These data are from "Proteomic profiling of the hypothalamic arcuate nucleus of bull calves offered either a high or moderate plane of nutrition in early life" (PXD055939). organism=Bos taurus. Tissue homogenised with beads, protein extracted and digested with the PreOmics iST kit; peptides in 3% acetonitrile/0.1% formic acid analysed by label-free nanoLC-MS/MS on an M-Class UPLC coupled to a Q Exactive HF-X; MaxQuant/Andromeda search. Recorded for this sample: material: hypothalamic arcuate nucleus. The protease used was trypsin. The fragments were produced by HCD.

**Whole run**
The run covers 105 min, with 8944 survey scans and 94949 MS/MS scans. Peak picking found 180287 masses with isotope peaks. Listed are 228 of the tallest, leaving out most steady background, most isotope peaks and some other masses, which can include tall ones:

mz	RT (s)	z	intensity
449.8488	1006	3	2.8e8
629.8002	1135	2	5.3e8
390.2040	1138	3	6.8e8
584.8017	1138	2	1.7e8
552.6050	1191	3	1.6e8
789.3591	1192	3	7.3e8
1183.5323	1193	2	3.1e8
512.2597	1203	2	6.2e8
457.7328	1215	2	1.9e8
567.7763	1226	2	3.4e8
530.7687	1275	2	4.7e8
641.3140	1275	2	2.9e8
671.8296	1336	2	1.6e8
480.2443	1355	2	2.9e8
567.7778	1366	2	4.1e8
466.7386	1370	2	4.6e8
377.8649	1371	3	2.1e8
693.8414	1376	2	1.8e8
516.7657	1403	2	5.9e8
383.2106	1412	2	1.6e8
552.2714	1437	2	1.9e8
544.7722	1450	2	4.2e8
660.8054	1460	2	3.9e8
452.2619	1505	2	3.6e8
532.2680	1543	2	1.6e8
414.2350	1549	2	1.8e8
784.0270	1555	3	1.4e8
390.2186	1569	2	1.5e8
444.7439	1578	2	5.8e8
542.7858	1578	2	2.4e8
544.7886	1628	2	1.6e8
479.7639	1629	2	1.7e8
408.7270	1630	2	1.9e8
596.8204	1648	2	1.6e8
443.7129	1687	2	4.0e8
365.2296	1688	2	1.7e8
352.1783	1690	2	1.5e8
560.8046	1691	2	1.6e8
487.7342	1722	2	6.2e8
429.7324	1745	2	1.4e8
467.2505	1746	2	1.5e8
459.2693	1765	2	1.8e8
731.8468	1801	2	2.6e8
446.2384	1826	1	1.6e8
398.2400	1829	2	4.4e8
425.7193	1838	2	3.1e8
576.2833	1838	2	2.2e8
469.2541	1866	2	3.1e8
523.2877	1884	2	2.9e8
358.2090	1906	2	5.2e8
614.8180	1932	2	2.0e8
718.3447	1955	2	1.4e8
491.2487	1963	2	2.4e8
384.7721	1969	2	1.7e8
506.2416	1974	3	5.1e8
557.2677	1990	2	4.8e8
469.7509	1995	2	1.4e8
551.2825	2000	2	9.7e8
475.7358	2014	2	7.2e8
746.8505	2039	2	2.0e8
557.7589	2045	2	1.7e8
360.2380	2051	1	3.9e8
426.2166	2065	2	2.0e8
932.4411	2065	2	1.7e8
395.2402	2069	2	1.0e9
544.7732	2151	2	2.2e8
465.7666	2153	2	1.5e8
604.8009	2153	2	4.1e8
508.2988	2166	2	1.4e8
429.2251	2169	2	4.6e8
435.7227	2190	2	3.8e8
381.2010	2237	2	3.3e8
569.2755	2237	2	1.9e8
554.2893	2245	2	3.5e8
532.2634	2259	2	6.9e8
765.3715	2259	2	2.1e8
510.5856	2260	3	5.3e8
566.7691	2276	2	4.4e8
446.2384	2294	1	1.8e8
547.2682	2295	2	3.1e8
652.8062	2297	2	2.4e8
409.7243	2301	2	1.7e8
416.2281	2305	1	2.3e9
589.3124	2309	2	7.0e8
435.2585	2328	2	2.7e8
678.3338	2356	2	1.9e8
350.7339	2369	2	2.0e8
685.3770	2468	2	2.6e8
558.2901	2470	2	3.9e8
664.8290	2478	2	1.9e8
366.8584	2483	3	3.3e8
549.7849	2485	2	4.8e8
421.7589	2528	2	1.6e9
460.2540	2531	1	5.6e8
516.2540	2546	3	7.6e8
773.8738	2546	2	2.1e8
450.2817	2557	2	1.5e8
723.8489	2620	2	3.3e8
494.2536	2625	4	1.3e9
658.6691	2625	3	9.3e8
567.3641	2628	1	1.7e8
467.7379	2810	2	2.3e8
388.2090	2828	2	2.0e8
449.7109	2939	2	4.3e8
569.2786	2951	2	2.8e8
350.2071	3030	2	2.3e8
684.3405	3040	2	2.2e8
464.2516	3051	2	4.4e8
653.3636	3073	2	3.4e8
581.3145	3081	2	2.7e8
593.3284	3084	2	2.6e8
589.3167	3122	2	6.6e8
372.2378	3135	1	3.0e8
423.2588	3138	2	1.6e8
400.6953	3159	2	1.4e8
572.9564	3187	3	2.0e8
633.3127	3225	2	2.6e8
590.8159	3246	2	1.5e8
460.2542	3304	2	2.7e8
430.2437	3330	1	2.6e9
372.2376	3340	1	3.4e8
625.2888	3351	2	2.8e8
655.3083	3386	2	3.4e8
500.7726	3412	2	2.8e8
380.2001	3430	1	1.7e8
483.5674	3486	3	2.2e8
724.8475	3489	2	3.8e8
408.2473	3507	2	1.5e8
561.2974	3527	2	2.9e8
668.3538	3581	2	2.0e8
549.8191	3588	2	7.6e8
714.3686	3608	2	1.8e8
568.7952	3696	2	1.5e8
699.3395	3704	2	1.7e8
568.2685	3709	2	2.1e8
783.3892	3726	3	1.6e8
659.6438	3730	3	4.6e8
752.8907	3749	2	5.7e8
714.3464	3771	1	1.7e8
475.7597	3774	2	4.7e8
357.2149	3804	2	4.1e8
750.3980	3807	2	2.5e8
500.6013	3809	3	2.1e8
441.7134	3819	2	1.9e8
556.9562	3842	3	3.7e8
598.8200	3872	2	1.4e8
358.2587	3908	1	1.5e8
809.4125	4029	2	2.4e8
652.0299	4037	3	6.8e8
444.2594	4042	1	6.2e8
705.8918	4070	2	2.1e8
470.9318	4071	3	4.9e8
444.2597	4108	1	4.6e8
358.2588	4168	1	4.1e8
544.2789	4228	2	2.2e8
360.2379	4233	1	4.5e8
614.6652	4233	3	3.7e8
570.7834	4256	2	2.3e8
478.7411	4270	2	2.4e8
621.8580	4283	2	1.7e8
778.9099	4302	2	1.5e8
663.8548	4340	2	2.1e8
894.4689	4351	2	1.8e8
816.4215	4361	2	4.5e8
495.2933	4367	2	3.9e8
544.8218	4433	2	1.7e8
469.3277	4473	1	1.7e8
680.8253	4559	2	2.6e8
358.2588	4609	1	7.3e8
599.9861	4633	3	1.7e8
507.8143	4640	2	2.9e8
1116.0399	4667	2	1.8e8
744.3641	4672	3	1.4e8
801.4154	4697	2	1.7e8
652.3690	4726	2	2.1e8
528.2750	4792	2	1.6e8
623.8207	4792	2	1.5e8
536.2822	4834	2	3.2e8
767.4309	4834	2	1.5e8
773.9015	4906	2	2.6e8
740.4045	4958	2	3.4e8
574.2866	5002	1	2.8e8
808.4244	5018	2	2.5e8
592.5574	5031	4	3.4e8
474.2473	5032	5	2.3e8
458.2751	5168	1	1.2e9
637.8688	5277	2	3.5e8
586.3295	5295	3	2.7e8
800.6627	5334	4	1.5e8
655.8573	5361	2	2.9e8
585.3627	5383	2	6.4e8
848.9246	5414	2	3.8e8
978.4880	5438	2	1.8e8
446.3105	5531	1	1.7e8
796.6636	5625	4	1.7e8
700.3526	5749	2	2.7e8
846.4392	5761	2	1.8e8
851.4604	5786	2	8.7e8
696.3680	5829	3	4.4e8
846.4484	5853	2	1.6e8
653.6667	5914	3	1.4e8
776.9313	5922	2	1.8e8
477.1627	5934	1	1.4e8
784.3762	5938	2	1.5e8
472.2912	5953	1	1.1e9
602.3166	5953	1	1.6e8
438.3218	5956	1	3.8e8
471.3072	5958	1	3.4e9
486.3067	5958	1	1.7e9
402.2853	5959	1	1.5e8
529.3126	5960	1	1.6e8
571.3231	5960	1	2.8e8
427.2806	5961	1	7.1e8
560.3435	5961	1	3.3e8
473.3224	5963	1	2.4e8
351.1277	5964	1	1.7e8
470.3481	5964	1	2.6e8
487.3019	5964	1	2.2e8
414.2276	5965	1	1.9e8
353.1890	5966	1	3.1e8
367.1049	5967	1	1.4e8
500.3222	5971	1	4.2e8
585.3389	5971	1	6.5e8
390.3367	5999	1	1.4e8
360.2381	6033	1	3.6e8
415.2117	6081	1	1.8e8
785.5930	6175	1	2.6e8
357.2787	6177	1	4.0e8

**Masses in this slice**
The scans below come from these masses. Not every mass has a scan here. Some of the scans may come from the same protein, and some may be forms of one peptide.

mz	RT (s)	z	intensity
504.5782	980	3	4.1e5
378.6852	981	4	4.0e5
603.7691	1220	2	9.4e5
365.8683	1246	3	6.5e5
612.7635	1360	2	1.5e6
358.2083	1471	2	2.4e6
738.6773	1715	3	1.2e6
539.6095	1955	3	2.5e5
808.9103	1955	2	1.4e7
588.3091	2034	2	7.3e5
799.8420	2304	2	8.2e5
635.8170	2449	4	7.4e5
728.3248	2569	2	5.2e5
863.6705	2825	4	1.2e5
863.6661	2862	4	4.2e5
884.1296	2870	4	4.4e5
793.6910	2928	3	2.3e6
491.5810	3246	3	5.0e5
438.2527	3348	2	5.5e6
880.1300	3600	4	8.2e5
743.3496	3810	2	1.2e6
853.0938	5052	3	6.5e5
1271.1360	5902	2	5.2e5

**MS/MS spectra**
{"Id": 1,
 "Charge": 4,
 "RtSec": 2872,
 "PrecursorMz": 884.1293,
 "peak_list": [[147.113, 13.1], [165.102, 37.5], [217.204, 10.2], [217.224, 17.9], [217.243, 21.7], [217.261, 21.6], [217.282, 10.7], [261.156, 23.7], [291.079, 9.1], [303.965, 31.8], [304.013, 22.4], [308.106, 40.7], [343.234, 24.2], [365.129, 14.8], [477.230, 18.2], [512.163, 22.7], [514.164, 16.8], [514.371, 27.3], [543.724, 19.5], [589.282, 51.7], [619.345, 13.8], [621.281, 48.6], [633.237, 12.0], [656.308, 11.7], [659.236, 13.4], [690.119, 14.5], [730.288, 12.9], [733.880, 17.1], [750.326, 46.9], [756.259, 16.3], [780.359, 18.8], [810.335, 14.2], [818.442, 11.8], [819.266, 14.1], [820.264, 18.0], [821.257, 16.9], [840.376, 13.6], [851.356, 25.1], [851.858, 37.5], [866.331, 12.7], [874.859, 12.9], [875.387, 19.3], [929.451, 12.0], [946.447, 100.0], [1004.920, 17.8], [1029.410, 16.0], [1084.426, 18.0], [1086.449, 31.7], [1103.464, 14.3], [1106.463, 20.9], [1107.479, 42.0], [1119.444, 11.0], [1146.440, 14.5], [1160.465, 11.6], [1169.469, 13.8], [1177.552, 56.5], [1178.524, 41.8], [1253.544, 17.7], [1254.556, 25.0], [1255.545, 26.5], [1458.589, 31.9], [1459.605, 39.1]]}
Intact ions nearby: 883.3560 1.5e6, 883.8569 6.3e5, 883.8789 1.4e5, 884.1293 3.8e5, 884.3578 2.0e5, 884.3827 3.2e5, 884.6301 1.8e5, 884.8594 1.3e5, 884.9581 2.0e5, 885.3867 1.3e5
Annotation: 147.113 -> y1+, 343.234 -> y3+, 543.724 -> b11++, 589.282 -> y10++, 619.345 -> y5+, 818.442 -> y7+, 1029.410 -> b10+, 1084.426 -> b21++, 1086.449 -> b11+, 1119.444 -> b22-NH3++, 1169.469 -> b23-H2O++, 1177.552 -> y10+
Best match: RGPSQDDESGGLEDSPDHGAC(cam)STPDM(ox)AQFEPVK via the M+1 peak (0.80); RGPSQDDESGGLEDSPDHGAC(cam)STP(ox)DMAQFEPVK via the M+1 peak (0.10)
Localization is not certain.
Source protein: Erythrocyte membrane protein band 4.1 like 1 (EPB41L1, A0A3Q1MGI4)

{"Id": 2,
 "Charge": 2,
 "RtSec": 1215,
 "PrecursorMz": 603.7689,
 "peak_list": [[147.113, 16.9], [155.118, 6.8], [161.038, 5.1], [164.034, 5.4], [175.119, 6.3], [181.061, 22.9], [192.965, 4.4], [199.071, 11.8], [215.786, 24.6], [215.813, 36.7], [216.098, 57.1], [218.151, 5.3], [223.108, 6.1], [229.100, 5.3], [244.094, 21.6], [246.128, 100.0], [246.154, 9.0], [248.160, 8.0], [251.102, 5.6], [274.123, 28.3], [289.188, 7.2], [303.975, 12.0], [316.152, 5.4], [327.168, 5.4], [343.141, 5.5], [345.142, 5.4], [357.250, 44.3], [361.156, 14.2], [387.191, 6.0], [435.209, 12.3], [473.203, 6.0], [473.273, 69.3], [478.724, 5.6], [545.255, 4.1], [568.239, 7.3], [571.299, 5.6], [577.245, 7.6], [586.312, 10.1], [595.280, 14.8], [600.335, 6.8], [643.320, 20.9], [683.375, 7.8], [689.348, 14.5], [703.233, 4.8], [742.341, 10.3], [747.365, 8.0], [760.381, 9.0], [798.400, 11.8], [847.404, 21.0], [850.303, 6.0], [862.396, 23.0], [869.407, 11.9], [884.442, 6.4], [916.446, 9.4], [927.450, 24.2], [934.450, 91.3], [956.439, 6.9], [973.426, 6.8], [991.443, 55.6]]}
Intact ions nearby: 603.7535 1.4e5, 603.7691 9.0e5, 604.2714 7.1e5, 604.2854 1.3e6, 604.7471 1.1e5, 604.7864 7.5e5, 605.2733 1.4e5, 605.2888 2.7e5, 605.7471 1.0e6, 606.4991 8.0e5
Annotation: 147.113 -> y1+, 199.071 -> b2-NH3+, 216.098 -> b2+, 345.142 -> b3+, 357.250 -> y3+, 600.335 -> y5+, 683.375 -> y6-CH4SO+, 703.233 -> b6-H2O+, 747.365 -> y6+, 798.400 -> y7-CH4SO+, 862.396 -> y7+, 973.426 -> y8-H2O+, 991.443 -> y8+
Best match: SQEDM(ox)NEPLK (0.99)
Source protein: Cytoplasmic linker associated protein 2 (CLASP2, A0AAA9SGX9)
Further peaks fit a co-eluting peptide: C(cam)LSSATDPQTK [z=2] - 248.160 -> y2+, 274.123 -> b2+, 361.156 -> b3+, 473.273 -> y4+, 689.348 -> y6+, 760.381 -> y7+, 934.450 -> y9+

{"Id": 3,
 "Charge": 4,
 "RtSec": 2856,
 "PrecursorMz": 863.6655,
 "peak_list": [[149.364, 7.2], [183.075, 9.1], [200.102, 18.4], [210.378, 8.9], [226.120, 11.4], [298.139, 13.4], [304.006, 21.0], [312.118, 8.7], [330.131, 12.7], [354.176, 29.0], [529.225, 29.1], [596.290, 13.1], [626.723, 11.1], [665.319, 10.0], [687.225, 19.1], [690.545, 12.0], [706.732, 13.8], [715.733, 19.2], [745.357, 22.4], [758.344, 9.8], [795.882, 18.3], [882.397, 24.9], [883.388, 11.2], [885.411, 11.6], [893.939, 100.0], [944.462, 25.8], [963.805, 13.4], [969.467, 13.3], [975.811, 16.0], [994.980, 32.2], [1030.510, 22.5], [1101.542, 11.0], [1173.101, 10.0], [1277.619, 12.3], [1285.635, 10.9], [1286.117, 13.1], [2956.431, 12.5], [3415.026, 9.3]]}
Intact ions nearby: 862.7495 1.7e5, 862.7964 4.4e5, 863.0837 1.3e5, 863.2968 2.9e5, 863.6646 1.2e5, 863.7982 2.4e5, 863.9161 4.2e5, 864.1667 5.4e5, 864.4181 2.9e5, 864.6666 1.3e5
Annotation: 183.075 -> b2-NH3+, 200.102 -> b2+, 226.120 -> int. PQ, 298.139 -> int. EAP, 312.118 -> b3-NH3+, 330.131 -> int. EEA, 354.176 -> int. PQQ, 529.225 -> b5+, 596.290 -> y17+++, 745.357 -> y14++, 795.882 -> y15++, 882.397 -> b8+, 885.411 -> y17-NH3++, 893.939 -> y17++, 944.462 -> y18++, 994.980 -> y19++, 1030.510 -> y20++, 1101.542 -> y22++, 1285.635 -> y26++
Best match: AQEEAPQQPEAAAAATTPVTPVGHGHLEAN(deam)SNEK (0.45); AQEEAPQQPEAAAAATTPVTPVGHGHLEANSN(deam)EK (0.30)
Localization is not certain.
Source protein: Erythrocyte membrane protein band 4.1 like 1 (EPB41L1, A0A3Q1MGI4), if the peptide is right

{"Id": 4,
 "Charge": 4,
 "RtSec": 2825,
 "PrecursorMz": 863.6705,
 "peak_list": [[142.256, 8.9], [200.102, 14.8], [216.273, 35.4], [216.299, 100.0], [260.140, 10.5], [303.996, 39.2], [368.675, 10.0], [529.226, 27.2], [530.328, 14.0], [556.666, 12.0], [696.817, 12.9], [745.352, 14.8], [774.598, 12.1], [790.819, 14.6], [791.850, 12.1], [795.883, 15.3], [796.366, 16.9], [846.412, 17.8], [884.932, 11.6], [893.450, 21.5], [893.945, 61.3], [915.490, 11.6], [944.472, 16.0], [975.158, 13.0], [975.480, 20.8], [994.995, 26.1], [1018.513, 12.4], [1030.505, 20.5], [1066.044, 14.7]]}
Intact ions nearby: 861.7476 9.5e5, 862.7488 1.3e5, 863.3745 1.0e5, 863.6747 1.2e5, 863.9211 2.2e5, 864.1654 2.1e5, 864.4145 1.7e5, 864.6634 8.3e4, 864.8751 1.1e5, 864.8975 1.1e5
Annotation: 200.102 -> b2+, 529.226 -> b5+, 696.817 -> y13++, 745.352 -> y14++, 795.883 -> y15++, 884.932 -> y17-H2O++, 893.945 -> y17++, 944.472 -> y18++, 975.158 -> y29+++, 994.995 -> y19++, 1030.505 -> y20++, 1066.044 -> y21++
Best match: AQEEAPQQPEAAAAATTPVTPVGHGHLEAN(deam)SNEK (0.45); AQEEAPQQPEAAAAATTPVTPVGHGHLEANSN(deam)EK (0.30)
Localization is not certain.
Source protein: Erythrocyte membrane protein band 4.1 like 1 (EPB41L1, A0A3Q1MGI4), if the peptide is right

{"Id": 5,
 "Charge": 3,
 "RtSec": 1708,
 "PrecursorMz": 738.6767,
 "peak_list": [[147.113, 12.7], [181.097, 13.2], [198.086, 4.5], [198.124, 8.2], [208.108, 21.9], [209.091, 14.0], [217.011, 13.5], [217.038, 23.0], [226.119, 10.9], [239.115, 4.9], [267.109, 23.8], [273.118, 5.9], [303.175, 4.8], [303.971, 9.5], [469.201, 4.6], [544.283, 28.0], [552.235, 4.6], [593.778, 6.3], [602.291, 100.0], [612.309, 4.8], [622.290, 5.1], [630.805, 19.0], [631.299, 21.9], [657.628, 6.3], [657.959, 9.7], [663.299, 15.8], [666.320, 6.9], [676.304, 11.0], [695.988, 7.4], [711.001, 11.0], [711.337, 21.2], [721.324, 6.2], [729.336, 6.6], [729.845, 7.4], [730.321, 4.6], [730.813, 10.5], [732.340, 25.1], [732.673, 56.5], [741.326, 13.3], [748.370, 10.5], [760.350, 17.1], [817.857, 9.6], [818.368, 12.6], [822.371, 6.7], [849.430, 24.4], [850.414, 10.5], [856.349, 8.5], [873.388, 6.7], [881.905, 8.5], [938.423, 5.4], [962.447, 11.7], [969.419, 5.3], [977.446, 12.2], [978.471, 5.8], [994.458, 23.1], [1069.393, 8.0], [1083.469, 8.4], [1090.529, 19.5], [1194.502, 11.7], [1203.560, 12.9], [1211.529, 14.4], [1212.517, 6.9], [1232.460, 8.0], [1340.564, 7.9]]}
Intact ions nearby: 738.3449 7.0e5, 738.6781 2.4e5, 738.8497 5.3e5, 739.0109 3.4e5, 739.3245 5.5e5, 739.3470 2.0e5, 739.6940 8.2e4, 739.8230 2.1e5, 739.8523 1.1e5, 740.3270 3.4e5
Annotation: 147.113 -> y1+, 198.124 -> a2+, 208.108 -> b2-H2O+, 209.091 -> b2-NH3+, 226.119 -> b2+, 552.235 -> y4+, 676.304 -> b6-H2O+, 732.340 -> p-H2O+++, 732.673 -> p-NH3+++, 760.350 -> y13++, 817.857 -> y14++, 873.388 -> y15-NH3++, 881.905 -> y15++, 969.419 -> b17++, 994.458 -> y17++
Best match: QPPQQDARPAEQSLDM(ox)EEK via the M+1 peak (0.90)
Source protein: Erythrocyte membrane protein band 4.1 like 1 (EPB41L1, A0A3Q1MGI4)

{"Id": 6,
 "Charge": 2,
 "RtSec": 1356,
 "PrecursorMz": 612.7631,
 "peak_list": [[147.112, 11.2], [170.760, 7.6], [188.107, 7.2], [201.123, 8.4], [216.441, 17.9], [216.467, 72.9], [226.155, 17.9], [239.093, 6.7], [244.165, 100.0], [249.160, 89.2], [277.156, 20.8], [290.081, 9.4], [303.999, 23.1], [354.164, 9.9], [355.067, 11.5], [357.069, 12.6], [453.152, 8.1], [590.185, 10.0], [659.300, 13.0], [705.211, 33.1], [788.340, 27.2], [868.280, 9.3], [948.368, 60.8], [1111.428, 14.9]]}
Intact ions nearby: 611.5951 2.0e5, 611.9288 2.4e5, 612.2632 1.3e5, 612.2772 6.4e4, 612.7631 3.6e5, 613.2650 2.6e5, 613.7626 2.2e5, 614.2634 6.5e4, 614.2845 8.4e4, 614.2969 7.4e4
Annotation: 147.112 -> y1+, 226.155 -> y2-H2O+, 244.165 -> y2+, 249.160 -> a2+, 277.156 -> b2+, 290.081 -> int. C(cam)E, 659.300 -> y6+, 788.340 -> y7+, 948.368 -> y8+, 1111.428 -> y9+
Best match: LYC(cam)ENADDPK (0.99)
Source protein: Isoleucine--tRNA ligase, mitochondrial (IARS2, G3MWG4)

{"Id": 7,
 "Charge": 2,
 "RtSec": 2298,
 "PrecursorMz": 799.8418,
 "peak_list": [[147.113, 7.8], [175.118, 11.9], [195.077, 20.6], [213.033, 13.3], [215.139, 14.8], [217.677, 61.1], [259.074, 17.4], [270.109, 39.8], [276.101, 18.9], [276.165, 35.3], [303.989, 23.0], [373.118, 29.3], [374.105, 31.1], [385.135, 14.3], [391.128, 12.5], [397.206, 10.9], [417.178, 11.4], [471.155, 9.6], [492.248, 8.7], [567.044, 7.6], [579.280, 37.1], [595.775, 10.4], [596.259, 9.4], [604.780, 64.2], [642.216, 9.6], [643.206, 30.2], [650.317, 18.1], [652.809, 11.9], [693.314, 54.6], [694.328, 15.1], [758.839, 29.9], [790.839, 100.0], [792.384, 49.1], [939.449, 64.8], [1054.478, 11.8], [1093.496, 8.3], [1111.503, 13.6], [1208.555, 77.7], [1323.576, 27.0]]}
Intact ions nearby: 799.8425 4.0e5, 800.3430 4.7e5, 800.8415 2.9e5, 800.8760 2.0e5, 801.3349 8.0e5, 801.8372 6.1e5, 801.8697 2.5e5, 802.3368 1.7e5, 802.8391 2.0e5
Annotation: 175.118 -> y1+, 259.074 -> b2-NH3+, 270.109 -> int. DPG, 276.101 -> b2+, 276.165 -> y2+, 373.118 -> b3-H2O+, 374.105 -> b3-NH3+, 385.135 -> int. DPGD, 391.128 -> b3+, 417.178 -> int. PGDF, 471.155 -> b4-NH3+, 492.248 -> y4+, 579.280 -> y5+, 595.775 -> y11-H2O++, 596.259 -> y11-NH3++, 604.780 -> y11++, 642.216 -> b6-H2O+, 643.206 -> b6-NH3+, 693.314 -> y6+, 790.839 -> p-H2O++, 792.384 -> y7+, 939.449 -> y8+, 1054.478 -> y9+, 1093.496 -> y10-H2O+, 1111.503 -> y10+, 1208.555 -> y11+, 1323.576 -> y12+
Best match: QM(ox)DPGDFVNSSETR (0.99)
Source protein: Cytoplasmic linker associated protein 2 (CLASP2, A0AAA9SGX9)

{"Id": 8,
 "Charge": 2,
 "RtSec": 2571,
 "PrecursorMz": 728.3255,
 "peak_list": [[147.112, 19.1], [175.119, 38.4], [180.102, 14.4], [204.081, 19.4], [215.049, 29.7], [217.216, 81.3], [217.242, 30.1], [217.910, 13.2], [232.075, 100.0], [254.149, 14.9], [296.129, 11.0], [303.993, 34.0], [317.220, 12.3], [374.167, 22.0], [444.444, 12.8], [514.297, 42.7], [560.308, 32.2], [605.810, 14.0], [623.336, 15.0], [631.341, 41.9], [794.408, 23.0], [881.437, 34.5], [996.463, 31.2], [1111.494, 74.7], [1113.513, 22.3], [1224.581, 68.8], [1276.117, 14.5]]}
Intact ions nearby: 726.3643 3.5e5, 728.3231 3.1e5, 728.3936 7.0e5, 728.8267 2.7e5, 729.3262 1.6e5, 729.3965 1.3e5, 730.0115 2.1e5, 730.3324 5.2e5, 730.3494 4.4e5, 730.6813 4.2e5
Annotation: 147.112 -> y1+, 204.081 -> a2+, 232.075 -> b2+, 317.220 -> y3+, 560.308 -> y6+, 631.341 -> y7+, 794.408 -> y8+, 881.437 -> y9+, 996.463 -> y10+, 1111.494 -> y11+, 1224.581 -> y12+
Best match: AC(cam)LDDSYAGGEGLK (0.99)
Source protein: IQ motif and Sec7 domain ArfGEF 1 (IQSEC1, A0AAA9TXB2)

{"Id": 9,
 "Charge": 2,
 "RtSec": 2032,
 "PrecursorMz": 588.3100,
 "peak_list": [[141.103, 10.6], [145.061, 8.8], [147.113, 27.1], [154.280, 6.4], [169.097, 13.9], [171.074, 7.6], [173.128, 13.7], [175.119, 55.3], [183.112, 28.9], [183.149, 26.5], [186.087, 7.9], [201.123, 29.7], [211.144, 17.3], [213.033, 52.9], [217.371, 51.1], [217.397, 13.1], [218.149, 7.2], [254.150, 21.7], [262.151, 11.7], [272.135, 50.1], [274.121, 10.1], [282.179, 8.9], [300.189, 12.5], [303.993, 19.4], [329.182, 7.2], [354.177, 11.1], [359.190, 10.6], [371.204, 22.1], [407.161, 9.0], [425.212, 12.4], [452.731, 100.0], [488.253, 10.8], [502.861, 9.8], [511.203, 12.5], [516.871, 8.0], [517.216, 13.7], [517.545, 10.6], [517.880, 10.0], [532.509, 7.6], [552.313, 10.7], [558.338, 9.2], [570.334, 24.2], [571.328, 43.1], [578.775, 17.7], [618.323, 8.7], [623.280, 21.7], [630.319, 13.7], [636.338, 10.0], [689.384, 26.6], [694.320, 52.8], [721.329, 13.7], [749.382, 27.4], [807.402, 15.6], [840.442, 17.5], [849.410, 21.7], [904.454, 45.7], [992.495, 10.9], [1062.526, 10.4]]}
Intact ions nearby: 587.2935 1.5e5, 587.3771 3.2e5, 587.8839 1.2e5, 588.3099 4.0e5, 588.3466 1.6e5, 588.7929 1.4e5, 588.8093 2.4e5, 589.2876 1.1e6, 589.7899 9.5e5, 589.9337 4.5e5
Annotation: 147.113 -> y1+, 173.128 -> a2+, 183.112 -> b2-H2O+, 201.123 -> b2+, 218.149 -> y2+, 254.150 -> b3-H2O+, 282.179 -> int. APL, 371.204 -> y4-H2O+, 452.731 -> y9++, 488.253 -> y10++, 623.280 -> y6+, 630.319 -> y7-CH4SO+, 694.320 -> y7+, 807.402 -> y8+, 904.454 -> y9+, 1062.526 -> y11+
Best match: LSAPLASM(ox)GNAK (0.99)
Source protein: Cytoplasmic linker associated protein 2 (CLASP2, A0AAA9SGX9)

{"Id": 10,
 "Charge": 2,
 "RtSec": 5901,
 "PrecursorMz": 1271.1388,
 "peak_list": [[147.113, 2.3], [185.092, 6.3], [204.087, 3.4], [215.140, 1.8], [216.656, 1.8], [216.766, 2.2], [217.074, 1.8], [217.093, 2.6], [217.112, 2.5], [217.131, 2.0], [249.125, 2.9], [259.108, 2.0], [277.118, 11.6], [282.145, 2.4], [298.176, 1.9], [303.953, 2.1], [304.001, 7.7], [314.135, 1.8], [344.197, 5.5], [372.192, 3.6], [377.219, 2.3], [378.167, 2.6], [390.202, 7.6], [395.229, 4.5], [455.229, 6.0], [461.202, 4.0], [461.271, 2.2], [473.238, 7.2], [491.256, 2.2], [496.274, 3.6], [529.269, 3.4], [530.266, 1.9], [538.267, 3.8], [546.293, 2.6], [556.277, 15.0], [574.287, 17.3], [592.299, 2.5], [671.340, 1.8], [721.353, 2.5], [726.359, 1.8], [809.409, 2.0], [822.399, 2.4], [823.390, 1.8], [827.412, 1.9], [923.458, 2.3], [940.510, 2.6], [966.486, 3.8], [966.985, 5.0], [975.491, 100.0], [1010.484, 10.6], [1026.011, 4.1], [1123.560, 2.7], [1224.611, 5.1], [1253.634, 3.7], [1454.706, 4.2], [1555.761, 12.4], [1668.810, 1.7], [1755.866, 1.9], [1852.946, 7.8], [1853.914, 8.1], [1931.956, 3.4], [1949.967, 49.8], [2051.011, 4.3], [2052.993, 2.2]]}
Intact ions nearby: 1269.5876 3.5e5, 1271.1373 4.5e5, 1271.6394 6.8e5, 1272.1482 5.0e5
Annotation: 147.113 -> y1+, 185.092 -> int. PS, 215.140 -> int. LT, 249.125 -> a2+, 259.108 -> b2-H2O+, 277.118 -> b2+, 282.145 -> int. PPS, 298.176 -> int. PSI, 372.192 -> b3-H2O+, 390.202 -> b3+, 395.229 -> int. PPSI, 461.271 -> y4+, 473.238 -> b4-H2O+, 491.256 -> b4+, 496.274 -> int. PPSIT, 574.287 -> b5-H2O+, 592.299 -> b5+, 671.340 -> b6-H2O+, 721.353 -> y6+, 822.399 -> y7+, 923.458 -> y8+, 966.486 -> y18-H2O++, 966.985 -> y18-NH3++, 975.491 -> y18++, 1010.484 -> y9+, 1026.011 -> y19++, 1123.560 -> y10+, 1224.611 -> y11+, 1454.706 -> y13+, 1555.761 -> y14+, 1668.810 -> y15+, 1755.866 -> y16+, 1852.946 -> y17+, 1931.956 -> y18-H2O+, 1949.967 -> y18+, 2051.011 -> y19+
Best match: EFLTTPPSITTETISTTMENSLK (0.99)
Source protein: Erythrocyte membrane protein band 4.1 like 1 (EPB41L1, A0A3Q1MGI4)

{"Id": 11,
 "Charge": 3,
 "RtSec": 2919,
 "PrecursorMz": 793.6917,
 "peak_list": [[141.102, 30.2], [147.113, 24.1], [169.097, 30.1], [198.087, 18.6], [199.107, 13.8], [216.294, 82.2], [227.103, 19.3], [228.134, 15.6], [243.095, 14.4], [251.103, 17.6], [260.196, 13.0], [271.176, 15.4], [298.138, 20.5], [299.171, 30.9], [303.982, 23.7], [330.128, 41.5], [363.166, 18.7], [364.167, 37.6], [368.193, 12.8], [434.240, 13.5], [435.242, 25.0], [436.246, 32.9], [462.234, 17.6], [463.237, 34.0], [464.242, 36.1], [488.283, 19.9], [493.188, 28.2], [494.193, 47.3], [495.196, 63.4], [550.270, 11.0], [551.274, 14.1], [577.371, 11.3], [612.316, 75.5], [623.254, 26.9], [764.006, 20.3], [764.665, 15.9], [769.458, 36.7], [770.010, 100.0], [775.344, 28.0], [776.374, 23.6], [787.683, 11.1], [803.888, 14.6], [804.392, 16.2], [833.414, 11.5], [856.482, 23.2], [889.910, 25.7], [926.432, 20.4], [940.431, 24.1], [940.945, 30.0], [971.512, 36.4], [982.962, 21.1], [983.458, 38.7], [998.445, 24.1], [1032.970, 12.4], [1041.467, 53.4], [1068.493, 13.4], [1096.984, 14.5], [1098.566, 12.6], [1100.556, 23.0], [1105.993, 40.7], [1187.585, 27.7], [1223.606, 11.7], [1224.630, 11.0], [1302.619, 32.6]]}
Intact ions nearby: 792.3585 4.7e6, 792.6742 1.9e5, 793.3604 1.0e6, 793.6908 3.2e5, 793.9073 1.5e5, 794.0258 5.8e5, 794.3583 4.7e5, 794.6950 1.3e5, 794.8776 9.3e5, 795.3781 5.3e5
Annotation: 141.102 -> a2+, 147.113 -> y1+, 169.097 -> b2+, 260.196 -> y2+, 298.138 -> b3+, 577.371 -> y5+, 770.010 -> y20+++, 787.683 -> p-H2O+++, 803.888 -> y13++, 804.392 -> y13++ 13C, 889.910 -> y15++, 940.431 -> y16++, 1041.467 -> y18++, 1096.984 -> y19-H2O++, 1105.993 -> y19++
Best match: APESDTGDEEQDQERDAVFLK (0.90)
Source protein: Erythrocyte membrane protein band 4.1 like 1 (EPB41L1, A0A3Q1MGI4)

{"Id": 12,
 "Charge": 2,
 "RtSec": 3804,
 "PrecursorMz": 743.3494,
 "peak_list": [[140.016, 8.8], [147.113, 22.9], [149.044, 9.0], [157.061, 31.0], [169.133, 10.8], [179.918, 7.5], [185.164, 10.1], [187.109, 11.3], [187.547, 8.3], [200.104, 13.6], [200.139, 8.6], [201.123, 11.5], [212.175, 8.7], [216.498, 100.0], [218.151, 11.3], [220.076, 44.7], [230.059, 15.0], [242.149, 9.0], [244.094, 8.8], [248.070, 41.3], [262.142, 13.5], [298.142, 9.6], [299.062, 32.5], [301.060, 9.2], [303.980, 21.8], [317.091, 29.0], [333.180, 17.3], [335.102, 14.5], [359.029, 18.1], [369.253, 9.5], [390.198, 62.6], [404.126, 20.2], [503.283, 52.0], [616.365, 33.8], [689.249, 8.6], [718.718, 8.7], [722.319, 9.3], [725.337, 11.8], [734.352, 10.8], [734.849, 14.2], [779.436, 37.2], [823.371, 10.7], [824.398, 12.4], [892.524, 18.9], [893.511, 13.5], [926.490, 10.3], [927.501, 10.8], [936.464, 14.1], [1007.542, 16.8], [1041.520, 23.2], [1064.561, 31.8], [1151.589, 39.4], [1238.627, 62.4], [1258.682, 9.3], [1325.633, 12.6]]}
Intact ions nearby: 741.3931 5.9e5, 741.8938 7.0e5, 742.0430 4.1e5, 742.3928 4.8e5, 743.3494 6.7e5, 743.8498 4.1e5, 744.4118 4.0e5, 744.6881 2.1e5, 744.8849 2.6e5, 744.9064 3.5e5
Annotation: 147.113 -> y1+, 220.076 -> a2+, 230.059 -> b2-H2O+, 242.149 -> int. LGA, 244.094 -> int. GAD, 248.070 -> b2+, 262.142 -> y2+, 317.091 -> b3-H2O+, 333.180 -> y3+, 335.102 -> b3+, 390.198 -> y4+, 404.126 -> b4-H2O+, 503.283 -> y5+, 616.365 -> y6+, 689.249 -> b7-H2O+, 779.436 -> y7+, 892.524 -> y8+, 1007.542 -> y9+, 1064.561 -> y10+, 1151.589 -> y11+, 1238.627 -> y12+
Best match: C(cam)SSSGDLYILGADK (0.99)
Source protein: Isoleucine--tRNA ligase, mitochondrial (IARS2, G3MWG4)

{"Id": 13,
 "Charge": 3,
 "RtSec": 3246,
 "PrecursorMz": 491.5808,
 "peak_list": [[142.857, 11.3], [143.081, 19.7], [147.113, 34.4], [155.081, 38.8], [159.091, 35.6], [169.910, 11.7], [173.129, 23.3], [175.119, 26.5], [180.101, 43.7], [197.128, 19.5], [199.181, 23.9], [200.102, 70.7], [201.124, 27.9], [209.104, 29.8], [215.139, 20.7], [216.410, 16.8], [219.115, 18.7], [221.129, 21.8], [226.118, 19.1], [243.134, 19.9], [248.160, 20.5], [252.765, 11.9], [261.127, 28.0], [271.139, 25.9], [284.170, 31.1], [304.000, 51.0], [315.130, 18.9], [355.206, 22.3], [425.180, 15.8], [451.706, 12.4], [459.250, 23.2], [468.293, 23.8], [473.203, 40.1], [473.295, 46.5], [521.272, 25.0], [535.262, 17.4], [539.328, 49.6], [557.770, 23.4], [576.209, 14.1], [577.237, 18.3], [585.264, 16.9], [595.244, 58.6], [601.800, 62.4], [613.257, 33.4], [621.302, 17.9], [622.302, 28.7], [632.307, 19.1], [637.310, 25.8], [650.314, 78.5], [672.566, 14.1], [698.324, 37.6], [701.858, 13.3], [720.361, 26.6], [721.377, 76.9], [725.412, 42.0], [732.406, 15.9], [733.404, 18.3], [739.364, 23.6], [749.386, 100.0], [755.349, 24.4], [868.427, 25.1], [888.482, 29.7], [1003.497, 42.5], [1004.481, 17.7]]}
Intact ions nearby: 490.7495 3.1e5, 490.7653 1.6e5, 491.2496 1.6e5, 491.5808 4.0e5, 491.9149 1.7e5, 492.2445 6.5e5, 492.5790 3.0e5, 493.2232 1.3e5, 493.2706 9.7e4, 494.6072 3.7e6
Annotation: 147.113 -> y1+, 159.091 -> immonium W, 200.102 -> b3+, 271.139 -> b4+, 284.170 -> y2+, 315.130 -> int. AQD, 355.206 -> y3+, 468.293 -> y4+, 539.328 -> y5+, 557.770 -> y9-NH3++, 585.264 -> b7+, 601.800 -> y10++, 637.310 -> y11++, 725.412 -> y6+, 888.482 -> y7+, 1003.497 -> y8+
Best match: AGAAAQDYWALAHK (0.99)
Source protein: IQ motif and Sec7 domain ArfGEF 1 (IQSEC1, A0AAA9TXB2)
Further peaks fit a co-eluting peptide: HATDTSLVEC(cam)LTK [z=3] - 209.104 -> b2+, 248.160 -> y2+, 425.180 -> b4+, 521.272 -> y4+, 613.257 -> b6+, 650.314 -> y5+, 749.386 -> y6+

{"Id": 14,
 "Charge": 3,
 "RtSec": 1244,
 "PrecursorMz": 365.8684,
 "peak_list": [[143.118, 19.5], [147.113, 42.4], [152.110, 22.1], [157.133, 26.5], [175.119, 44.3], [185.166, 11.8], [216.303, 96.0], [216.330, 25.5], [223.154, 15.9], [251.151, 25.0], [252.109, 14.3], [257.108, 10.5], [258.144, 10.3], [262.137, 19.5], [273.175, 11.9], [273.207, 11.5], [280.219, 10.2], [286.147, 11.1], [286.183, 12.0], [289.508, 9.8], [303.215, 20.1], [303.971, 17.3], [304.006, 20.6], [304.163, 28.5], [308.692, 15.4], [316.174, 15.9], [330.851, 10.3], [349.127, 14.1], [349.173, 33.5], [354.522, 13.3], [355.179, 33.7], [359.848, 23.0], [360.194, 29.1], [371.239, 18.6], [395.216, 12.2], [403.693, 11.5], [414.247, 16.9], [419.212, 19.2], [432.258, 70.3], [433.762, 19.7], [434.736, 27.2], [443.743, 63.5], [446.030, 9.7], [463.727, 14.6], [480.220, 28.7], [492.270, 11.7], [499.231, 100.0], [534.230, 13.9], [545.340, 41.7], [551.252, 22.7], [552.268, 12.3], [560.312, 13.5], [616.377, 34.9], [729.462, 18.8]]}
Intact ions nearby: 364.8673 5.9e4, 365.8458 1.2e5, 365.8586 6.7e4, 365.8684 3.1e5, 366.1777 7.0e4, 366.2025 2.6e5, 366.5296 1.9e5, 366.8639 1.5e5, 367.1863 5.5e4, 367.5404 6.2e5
Annotation: 147.113 -> y1+, 152.110 -> y2++, 273.175 -> y4++, 286.183 -> y2-NH3+, 303.215 -> y2+, 308.692 -> y5++, 349.127 -> b3-H2O+, 360.194 -> p-NH3+++, 414.247 -> y3-H2O+, 432.258 -> y3+, 433.762 -> y7++, 480.220 -> b4+, 534.230 -> b5-NH3+, 545.340 -> y4+, 551.252 -> b5+, 616.377 -> y5+, 729.462 -> y6+
Best match: DNHLAIERK (0.99)
Source protein: Erythrocyte membrane protein band 4.1 like 1 (EPB41L1, A0A3Q1MGI4)

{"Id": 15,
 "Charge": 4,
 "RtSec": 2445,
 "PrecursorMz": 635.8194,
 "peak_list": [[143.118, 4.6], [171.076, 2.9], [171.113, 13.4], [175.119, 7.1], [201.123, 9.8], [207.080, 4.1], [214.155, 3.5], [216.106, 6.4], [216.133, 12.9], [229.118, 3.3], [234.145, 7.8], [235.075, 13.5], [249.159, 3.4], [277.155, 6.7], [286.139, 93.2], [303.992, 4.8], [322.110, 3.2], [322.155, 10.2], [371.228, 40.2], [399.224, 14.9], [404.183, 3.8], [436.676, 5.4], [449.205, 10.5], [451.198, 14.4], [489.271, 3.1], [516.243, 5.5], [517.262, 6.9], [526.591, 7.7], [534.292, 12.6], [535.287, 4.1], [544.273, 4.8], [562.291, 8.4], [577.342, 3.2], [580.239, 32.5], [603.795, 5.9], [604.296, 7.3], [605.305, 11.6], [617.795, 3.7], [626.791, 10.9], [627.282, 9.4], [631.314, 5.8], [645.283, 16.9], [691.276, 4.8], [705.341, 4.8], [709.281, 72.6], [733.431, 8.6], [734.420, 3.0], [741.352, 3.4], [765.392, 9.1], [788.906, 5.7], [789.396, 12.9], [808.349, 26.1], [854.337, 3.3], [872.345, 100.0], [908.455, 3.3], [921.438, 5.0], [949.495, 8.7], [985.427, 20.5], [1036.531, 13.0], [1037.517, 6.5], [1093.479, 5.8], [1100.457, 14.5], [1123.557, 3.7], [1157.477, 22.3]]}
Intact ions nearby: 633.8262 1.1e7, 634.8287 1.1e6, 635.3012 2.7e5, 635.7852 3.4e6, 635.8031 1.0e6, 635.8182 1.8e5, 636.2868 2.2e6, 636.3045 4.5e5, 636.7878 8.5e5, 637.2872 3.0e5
Annotation: 175.119 -> y1+, 201.123 -> b2+, 526.591 -> y16+++, 605.305 -> y12++, 631.314 -> y6+, 705.341 -> y14++, 765.392 -> b8+, 789.396 -> y16++, 921.438 -> y9-NH3+
Best match: SLHAVEGAPTPAAEPSSGLHGAAEQR (0.90)
Source protein: IQ motif and Sec7 domain ArfGEF 1 (IQSEC1, A0AAA9TXB2)
Further peaks fit a co-eluting peptide: LGDLYEEEM(ox)R [z=2] - 171.113 -> b2+, 286.139 -> b3+, 322.155 -> y2+, 399.224 -> b4+, 451.198 -> y3+, 562.291 -> b5+, 580.239 -> y4+, 709.281 -> y5+, 872.345 -> y6+, 985.427 -> y7+, 1100.457 -> y8+, 1157.477 -> y9+

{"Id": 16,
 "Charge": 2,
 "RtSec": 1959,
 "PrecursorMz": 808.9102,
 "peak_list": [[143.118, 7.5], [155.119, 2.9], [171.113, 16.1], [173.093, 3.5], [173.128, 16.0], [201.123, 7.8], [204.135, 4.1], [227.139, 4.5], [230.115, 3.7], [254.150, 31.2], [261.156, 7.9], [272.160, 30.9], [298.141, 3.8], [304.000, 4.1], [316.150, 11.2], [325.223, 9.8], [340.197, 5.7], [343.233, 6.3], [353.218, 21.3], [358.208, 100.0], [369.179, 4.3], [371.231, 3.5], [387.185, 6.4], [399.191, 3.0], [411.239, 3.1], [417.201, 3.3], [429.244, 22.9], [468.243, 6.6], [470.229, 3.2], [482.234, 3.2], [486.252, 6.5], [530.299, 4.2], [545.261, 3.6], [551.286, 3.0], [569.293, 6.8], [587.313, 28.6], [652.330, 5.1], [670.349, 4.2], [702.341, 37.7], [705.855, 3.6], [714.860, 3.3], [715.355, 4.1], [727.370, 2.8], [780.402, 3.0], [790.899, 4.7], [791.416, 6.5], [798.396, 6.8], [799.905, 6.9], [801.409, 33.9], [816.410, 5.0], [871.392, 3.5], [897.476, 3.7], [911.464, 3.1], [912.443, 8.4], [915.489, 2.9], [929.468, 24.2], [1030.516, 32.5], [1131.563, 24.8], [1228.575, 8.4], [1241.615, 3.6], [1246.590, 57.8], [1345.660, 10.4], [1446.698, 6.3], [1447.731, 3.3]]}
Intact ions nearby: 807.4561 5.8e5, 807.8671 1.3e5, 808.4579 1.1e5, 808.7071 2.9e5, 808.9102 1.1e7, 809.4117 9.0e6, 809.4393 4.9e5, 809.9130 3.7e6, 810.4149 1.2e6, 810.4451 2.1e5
Annotation: 143.118 -> a2+, 171.113 -> b2+, 173.093 -> int. AT, 173.128 -> int. TV-CO, 201.123 -> int. TV, 204.135 -> y2+, 230.115 -> int. TQ, 254.150 -> b3-H2O+, 261.156 -> y3+, 272.160 -> b3+, 298.141 -> int. TVD-H2O, 316.150 -> int. TVD, 340.197 -> y4-H2O+, 343.233 -> a4+, 353.218 -> b4-H2O+, 358.208 -> y4+, 371.231 -> b4+, 387.185 -> int. ATVD, 417.201 -> int. TVDT, 429.244 -> y5+, 468.243 -> b5-H2O+, 486.252 -> b5+, 530.299 -> y6+, 569.293 -> b6-H2O+, 702.341 -> y8+, 798.396 -> b8-H2O+, 799.905 -> p-H2O++, 801.409 -> y9+, 816.410 -> b8+, 897.476 -> b9-H2O+, 911.464 -> y10-H2O+, 912.443 -> y10-NH3+, 929.468 -> y10+, 1131.563 -> y12+, 1228.575 -> y13-H2O+, 1246.590 -> y13+, 1345.660 -> y14+, 1446.698 -> y15+
Best match: VATVDTTQVDGTAPGGK (0.99)
Source protein: Erythrocyte membrane protein band 4.1 like 1 (EPB41L1, A0A3Q1MGI4)

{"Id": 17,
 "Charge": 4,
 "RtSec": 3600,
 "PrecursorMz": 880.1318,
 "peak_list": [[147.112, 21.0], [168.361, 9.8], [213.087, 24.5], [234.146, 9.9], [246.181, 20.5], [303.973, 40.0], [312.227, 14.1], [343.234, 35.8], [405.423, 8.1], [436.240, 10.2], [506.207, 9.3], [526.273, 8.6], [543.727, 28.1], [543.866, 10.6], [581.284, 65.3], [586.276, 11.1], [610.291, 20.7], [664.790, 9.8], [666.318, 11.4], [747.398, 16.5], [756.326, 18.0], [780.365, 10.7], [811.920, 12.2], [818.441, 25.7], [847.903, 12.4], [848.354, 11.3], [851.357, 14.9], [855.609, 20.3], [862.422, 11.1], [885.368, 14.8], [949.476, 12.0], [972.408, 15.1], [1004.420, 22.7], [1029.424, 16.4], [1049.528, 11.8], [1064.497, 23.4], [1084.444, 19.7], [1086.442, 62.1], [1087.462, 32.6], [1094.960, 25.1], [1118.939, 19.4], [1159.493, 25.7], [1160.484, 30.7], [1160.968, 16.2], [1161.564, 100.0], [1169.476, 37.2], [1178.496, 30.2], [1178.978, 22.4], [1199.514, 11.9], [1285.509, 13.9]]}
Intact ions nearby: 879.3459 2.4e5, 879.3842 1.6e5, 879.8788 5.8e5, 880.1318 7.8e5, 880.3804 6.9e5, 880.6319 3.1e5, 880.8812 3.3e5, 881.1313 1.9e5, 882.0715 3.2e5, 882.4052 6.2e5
Annotation: 147.112 -> y1+, 213.087 -> int. PD, 246.181 -> y2+, 343.234 -> y3+, 506.207 -> b10-H2O++, 526.273 -> b5+, 543.727 -> b11++, 581.284 -> y10++, 664.790 -> b13++, 666.318 -> y12-H2O++, 747.398 -> y6+, 756.326 -> b7+, 818.441 -> y7+, 885.368 -> b8+, 949.476 -> y8+, 972.408 -> b9+, 1004.420 -> b20++, 1029.424 -> b10+, 1064.497 -> y9+, 1084.444 -> b21++, 1086.442 -> b11+, 1094.960 -> y20++, 1118.939 -> b22-H2O++, 1159.493 -> y21++, 1161.564 -> y10+, 1169.476 -> b23-H2O++, 1199.514 -> b12+
Best match: RGPSQDDESGGLEDSPDHGAC(cam)STPDMAQFEPVK via the M+1 peak (0.99)
Source protein: Erythrocyte membrane protein band 4.1 like 1 (EPB41L1, A0A3Q1MGI4)

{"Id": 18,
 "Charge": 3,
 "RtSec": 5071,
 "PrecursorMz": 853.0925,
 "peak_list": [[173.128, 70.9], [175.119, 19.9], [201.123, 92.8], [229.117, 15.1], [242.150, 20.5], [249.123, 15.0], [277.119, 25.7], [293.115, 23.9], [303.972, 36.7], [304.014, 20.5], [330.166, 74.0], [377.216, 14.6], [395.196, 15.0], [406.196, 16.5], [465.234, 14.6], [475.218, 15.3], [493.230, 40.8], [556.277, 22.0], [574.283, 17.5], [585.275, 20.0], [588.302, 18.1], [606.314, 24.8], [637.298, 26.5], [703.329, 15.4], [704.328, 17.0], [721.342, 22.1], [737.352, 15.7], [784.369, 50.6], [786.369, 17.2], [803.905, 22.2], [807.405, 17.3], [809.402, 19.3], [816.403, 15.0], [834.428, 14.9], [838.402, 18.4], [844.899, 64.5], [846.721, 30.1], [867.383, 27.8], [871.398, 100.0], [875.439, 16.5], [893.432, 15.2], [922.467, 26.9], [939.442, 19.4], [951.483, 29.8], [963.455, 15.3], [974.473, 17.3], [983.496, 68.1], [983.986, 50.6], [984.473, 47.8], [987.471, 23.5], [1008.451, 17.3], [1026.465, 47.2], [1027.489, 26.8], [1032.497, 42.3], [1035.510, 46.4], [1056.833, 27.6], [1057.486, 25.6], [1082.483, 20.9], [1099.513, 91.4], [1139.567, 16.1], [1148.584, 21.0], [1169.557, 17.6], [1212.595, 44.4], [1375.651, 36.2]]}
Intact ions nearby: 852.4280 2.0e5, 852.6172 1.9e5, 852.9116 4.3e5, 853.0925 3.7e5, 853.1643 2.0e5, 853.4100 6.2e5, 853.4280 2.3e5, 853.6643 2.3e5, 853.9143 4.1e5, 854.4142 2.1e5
Against scan 10, the neutral mass is about 15.99 Da heavier. Recurring here: that scan's b2+. Moved by the same mass: that scan's y6+ to 737.352, y7+ to 838.402, y8+ to 939.442, y9+ to 1026.465, y10+ to 1139.567.
Annotation: 249.123 -> a2+, 277.119 -> b2+, 574.283 -> b5-H2O+, 737.352 -> y6+, 786.369 -> y14++, 838.402 -> y7+, 939.442 -> y8+, 974.473 -> y18-H2O++, 983.496 -> y18++, 1008.451 -> y9-H2O+, 1026.465 -> y9+, 1139.567 -> y10+
Best match: EFLTTPPSITTETISTTM(ox)ENSLK (0.90)
Source protein: Erythrocyte membrane protein band 4.1 like 1 (EPB41L1, A0A3Q1MGI4)

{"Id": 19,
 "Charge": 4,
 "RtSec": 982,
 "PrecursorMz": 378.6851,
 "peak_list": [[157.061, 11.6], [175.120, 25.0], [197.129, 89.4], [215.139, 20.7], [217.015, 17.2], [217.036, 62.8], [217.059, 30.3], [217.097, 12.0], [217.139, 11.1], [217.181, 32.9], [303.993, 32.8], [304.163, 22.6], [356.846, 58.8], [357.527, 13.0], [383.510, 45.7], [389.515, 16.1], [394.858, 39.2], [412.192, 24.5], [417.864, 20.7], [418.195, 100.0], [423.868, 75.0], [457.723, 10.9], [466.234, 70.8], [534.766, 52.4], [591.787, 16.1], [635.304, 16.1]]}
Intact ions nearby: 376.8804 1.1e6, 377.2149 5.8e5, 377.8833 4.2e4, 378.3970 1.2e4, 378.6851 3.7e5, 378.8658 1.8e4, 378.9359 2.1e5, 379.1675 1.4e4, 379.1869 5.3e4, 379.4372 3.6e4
Annotation: 175.120 -> y1+, 215.139 -> a2+, 304.163 -> y2+, 356.846 -> y8+++, 394.858 -> y9+++, 423.868 -> y10+++, 457.723 -> y7-NH3++, 466.234 -> y7++, 534.766 -> y8++, 591.787 -> y9++, 635.304 -> y10++
Best match: ELSNHNERVEER (0.99)
Source protein: Cytoplasmic linker associated protein 2 (CLASP2, A0AAA9SGX9)

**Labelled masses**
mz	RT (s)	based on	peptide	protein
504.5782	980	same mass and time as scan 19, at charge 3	ELSNHNERVEER	CLASP2
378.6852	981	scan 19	ELSNHNERVEER	CLASP2
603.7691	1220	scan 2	SQEDM(ox)NEPLK	CLASP2
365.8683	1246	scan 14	DNHLAIERK	EPB41L1
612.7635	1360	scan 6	LYC(cam)ENADDPK	IARS2
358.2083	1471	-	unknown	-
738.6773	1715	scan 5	QPPQQDARPAEQSLDM(ox)EEK via the M+1 peak	EPB41L1
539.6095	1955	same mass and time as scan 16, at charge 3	VATVDTTQVDGTAPGGK	EPB41L1
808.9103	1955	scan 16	VATVDTTQVDGTAPGGK	EPB41L1
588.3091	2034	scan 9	LSAPLASM(ox)GNAK	CLASP2
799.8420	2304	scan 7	QM(ox)DPGDFVNSSETR	CLASP2
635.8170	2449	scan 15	SLHAVEGAPTPAAEPSSGLHGAAEQR	IQSEC1
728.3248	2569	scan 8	AC(cam)LDDSYAGGEGLK	IQSEC1
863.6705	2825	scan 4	AQEEAPQQPEAAAAATTPVTPVGHGHLEAN(deam)SNEK (only a guess)	EPB41L1, if the peptide is right
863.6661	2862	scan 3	AQEEAPQQPEAAAAATTPVTPVGHGHLEAN(deam)SNEK (only a guess)	EPB41L1, if the peptide is right
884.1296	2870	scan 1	RGPSQDDESGGLEDSPDHGAC(cam)STPDM(ox)AQFEPVK via the M+1 peak (site uncertain)	EPB41L1
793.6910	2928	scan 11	APESDTGDEEQDQERDAVFLK	EPB41L1
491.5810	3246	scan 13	AGAAAQDYWALAHK	IQSEC1
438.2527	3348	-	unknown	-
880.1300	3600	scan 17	RGPSQDDESGGLEDSPDHGAC(cam)STPDMAQFEPVK via the M+1 peak	EPB41L1
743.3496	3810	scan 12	C(cam)SSSGDLYILGADK	IARS2
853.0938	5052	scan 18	EFLTTPPSITTETISTTM(ox)ENSLK	EPB41L1
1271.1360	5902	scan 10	EFLTTPPSITTETISTTMENSLK	EPB41L1

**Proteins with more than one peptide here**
- Scans 1, 5, 10, 11, 14, 16, 17 and 18: 6 peptides of Erythrocyte membrane protein band 4.1 like 1 (EPB41L1, A0A3Q1MGI4). These scans cover residues 48-66, 599-628, 688-720 and 745-784 of its 904 residues. Scans 3 and 4 may belong here too.
- Scans 2, 7, 9 and 19: 4 peptides of Cytoplasmic linker associated protein 2 (CLASP2, A0AAA9SGX9). These scans cover residues 435-446, 816-829, 965-974 and 1076-1087 of its 1304 residues.
- Scans 6 and 12: 2 peptides of Isoleucine--tRNA ligase, mitochondrial (IARS2, G3MWG4). These scans cover residues 323-336 and 806-815 of its 1012 residues.
- Scans 8, 13 and 15: 3 peptides of IQ motif and Sec7 domain ArfGEF 1 (IQSEC1, A0AAA9TXB2). These scans cover residues 396-421, 466-479 and 1031-1044 of its 1243 residues.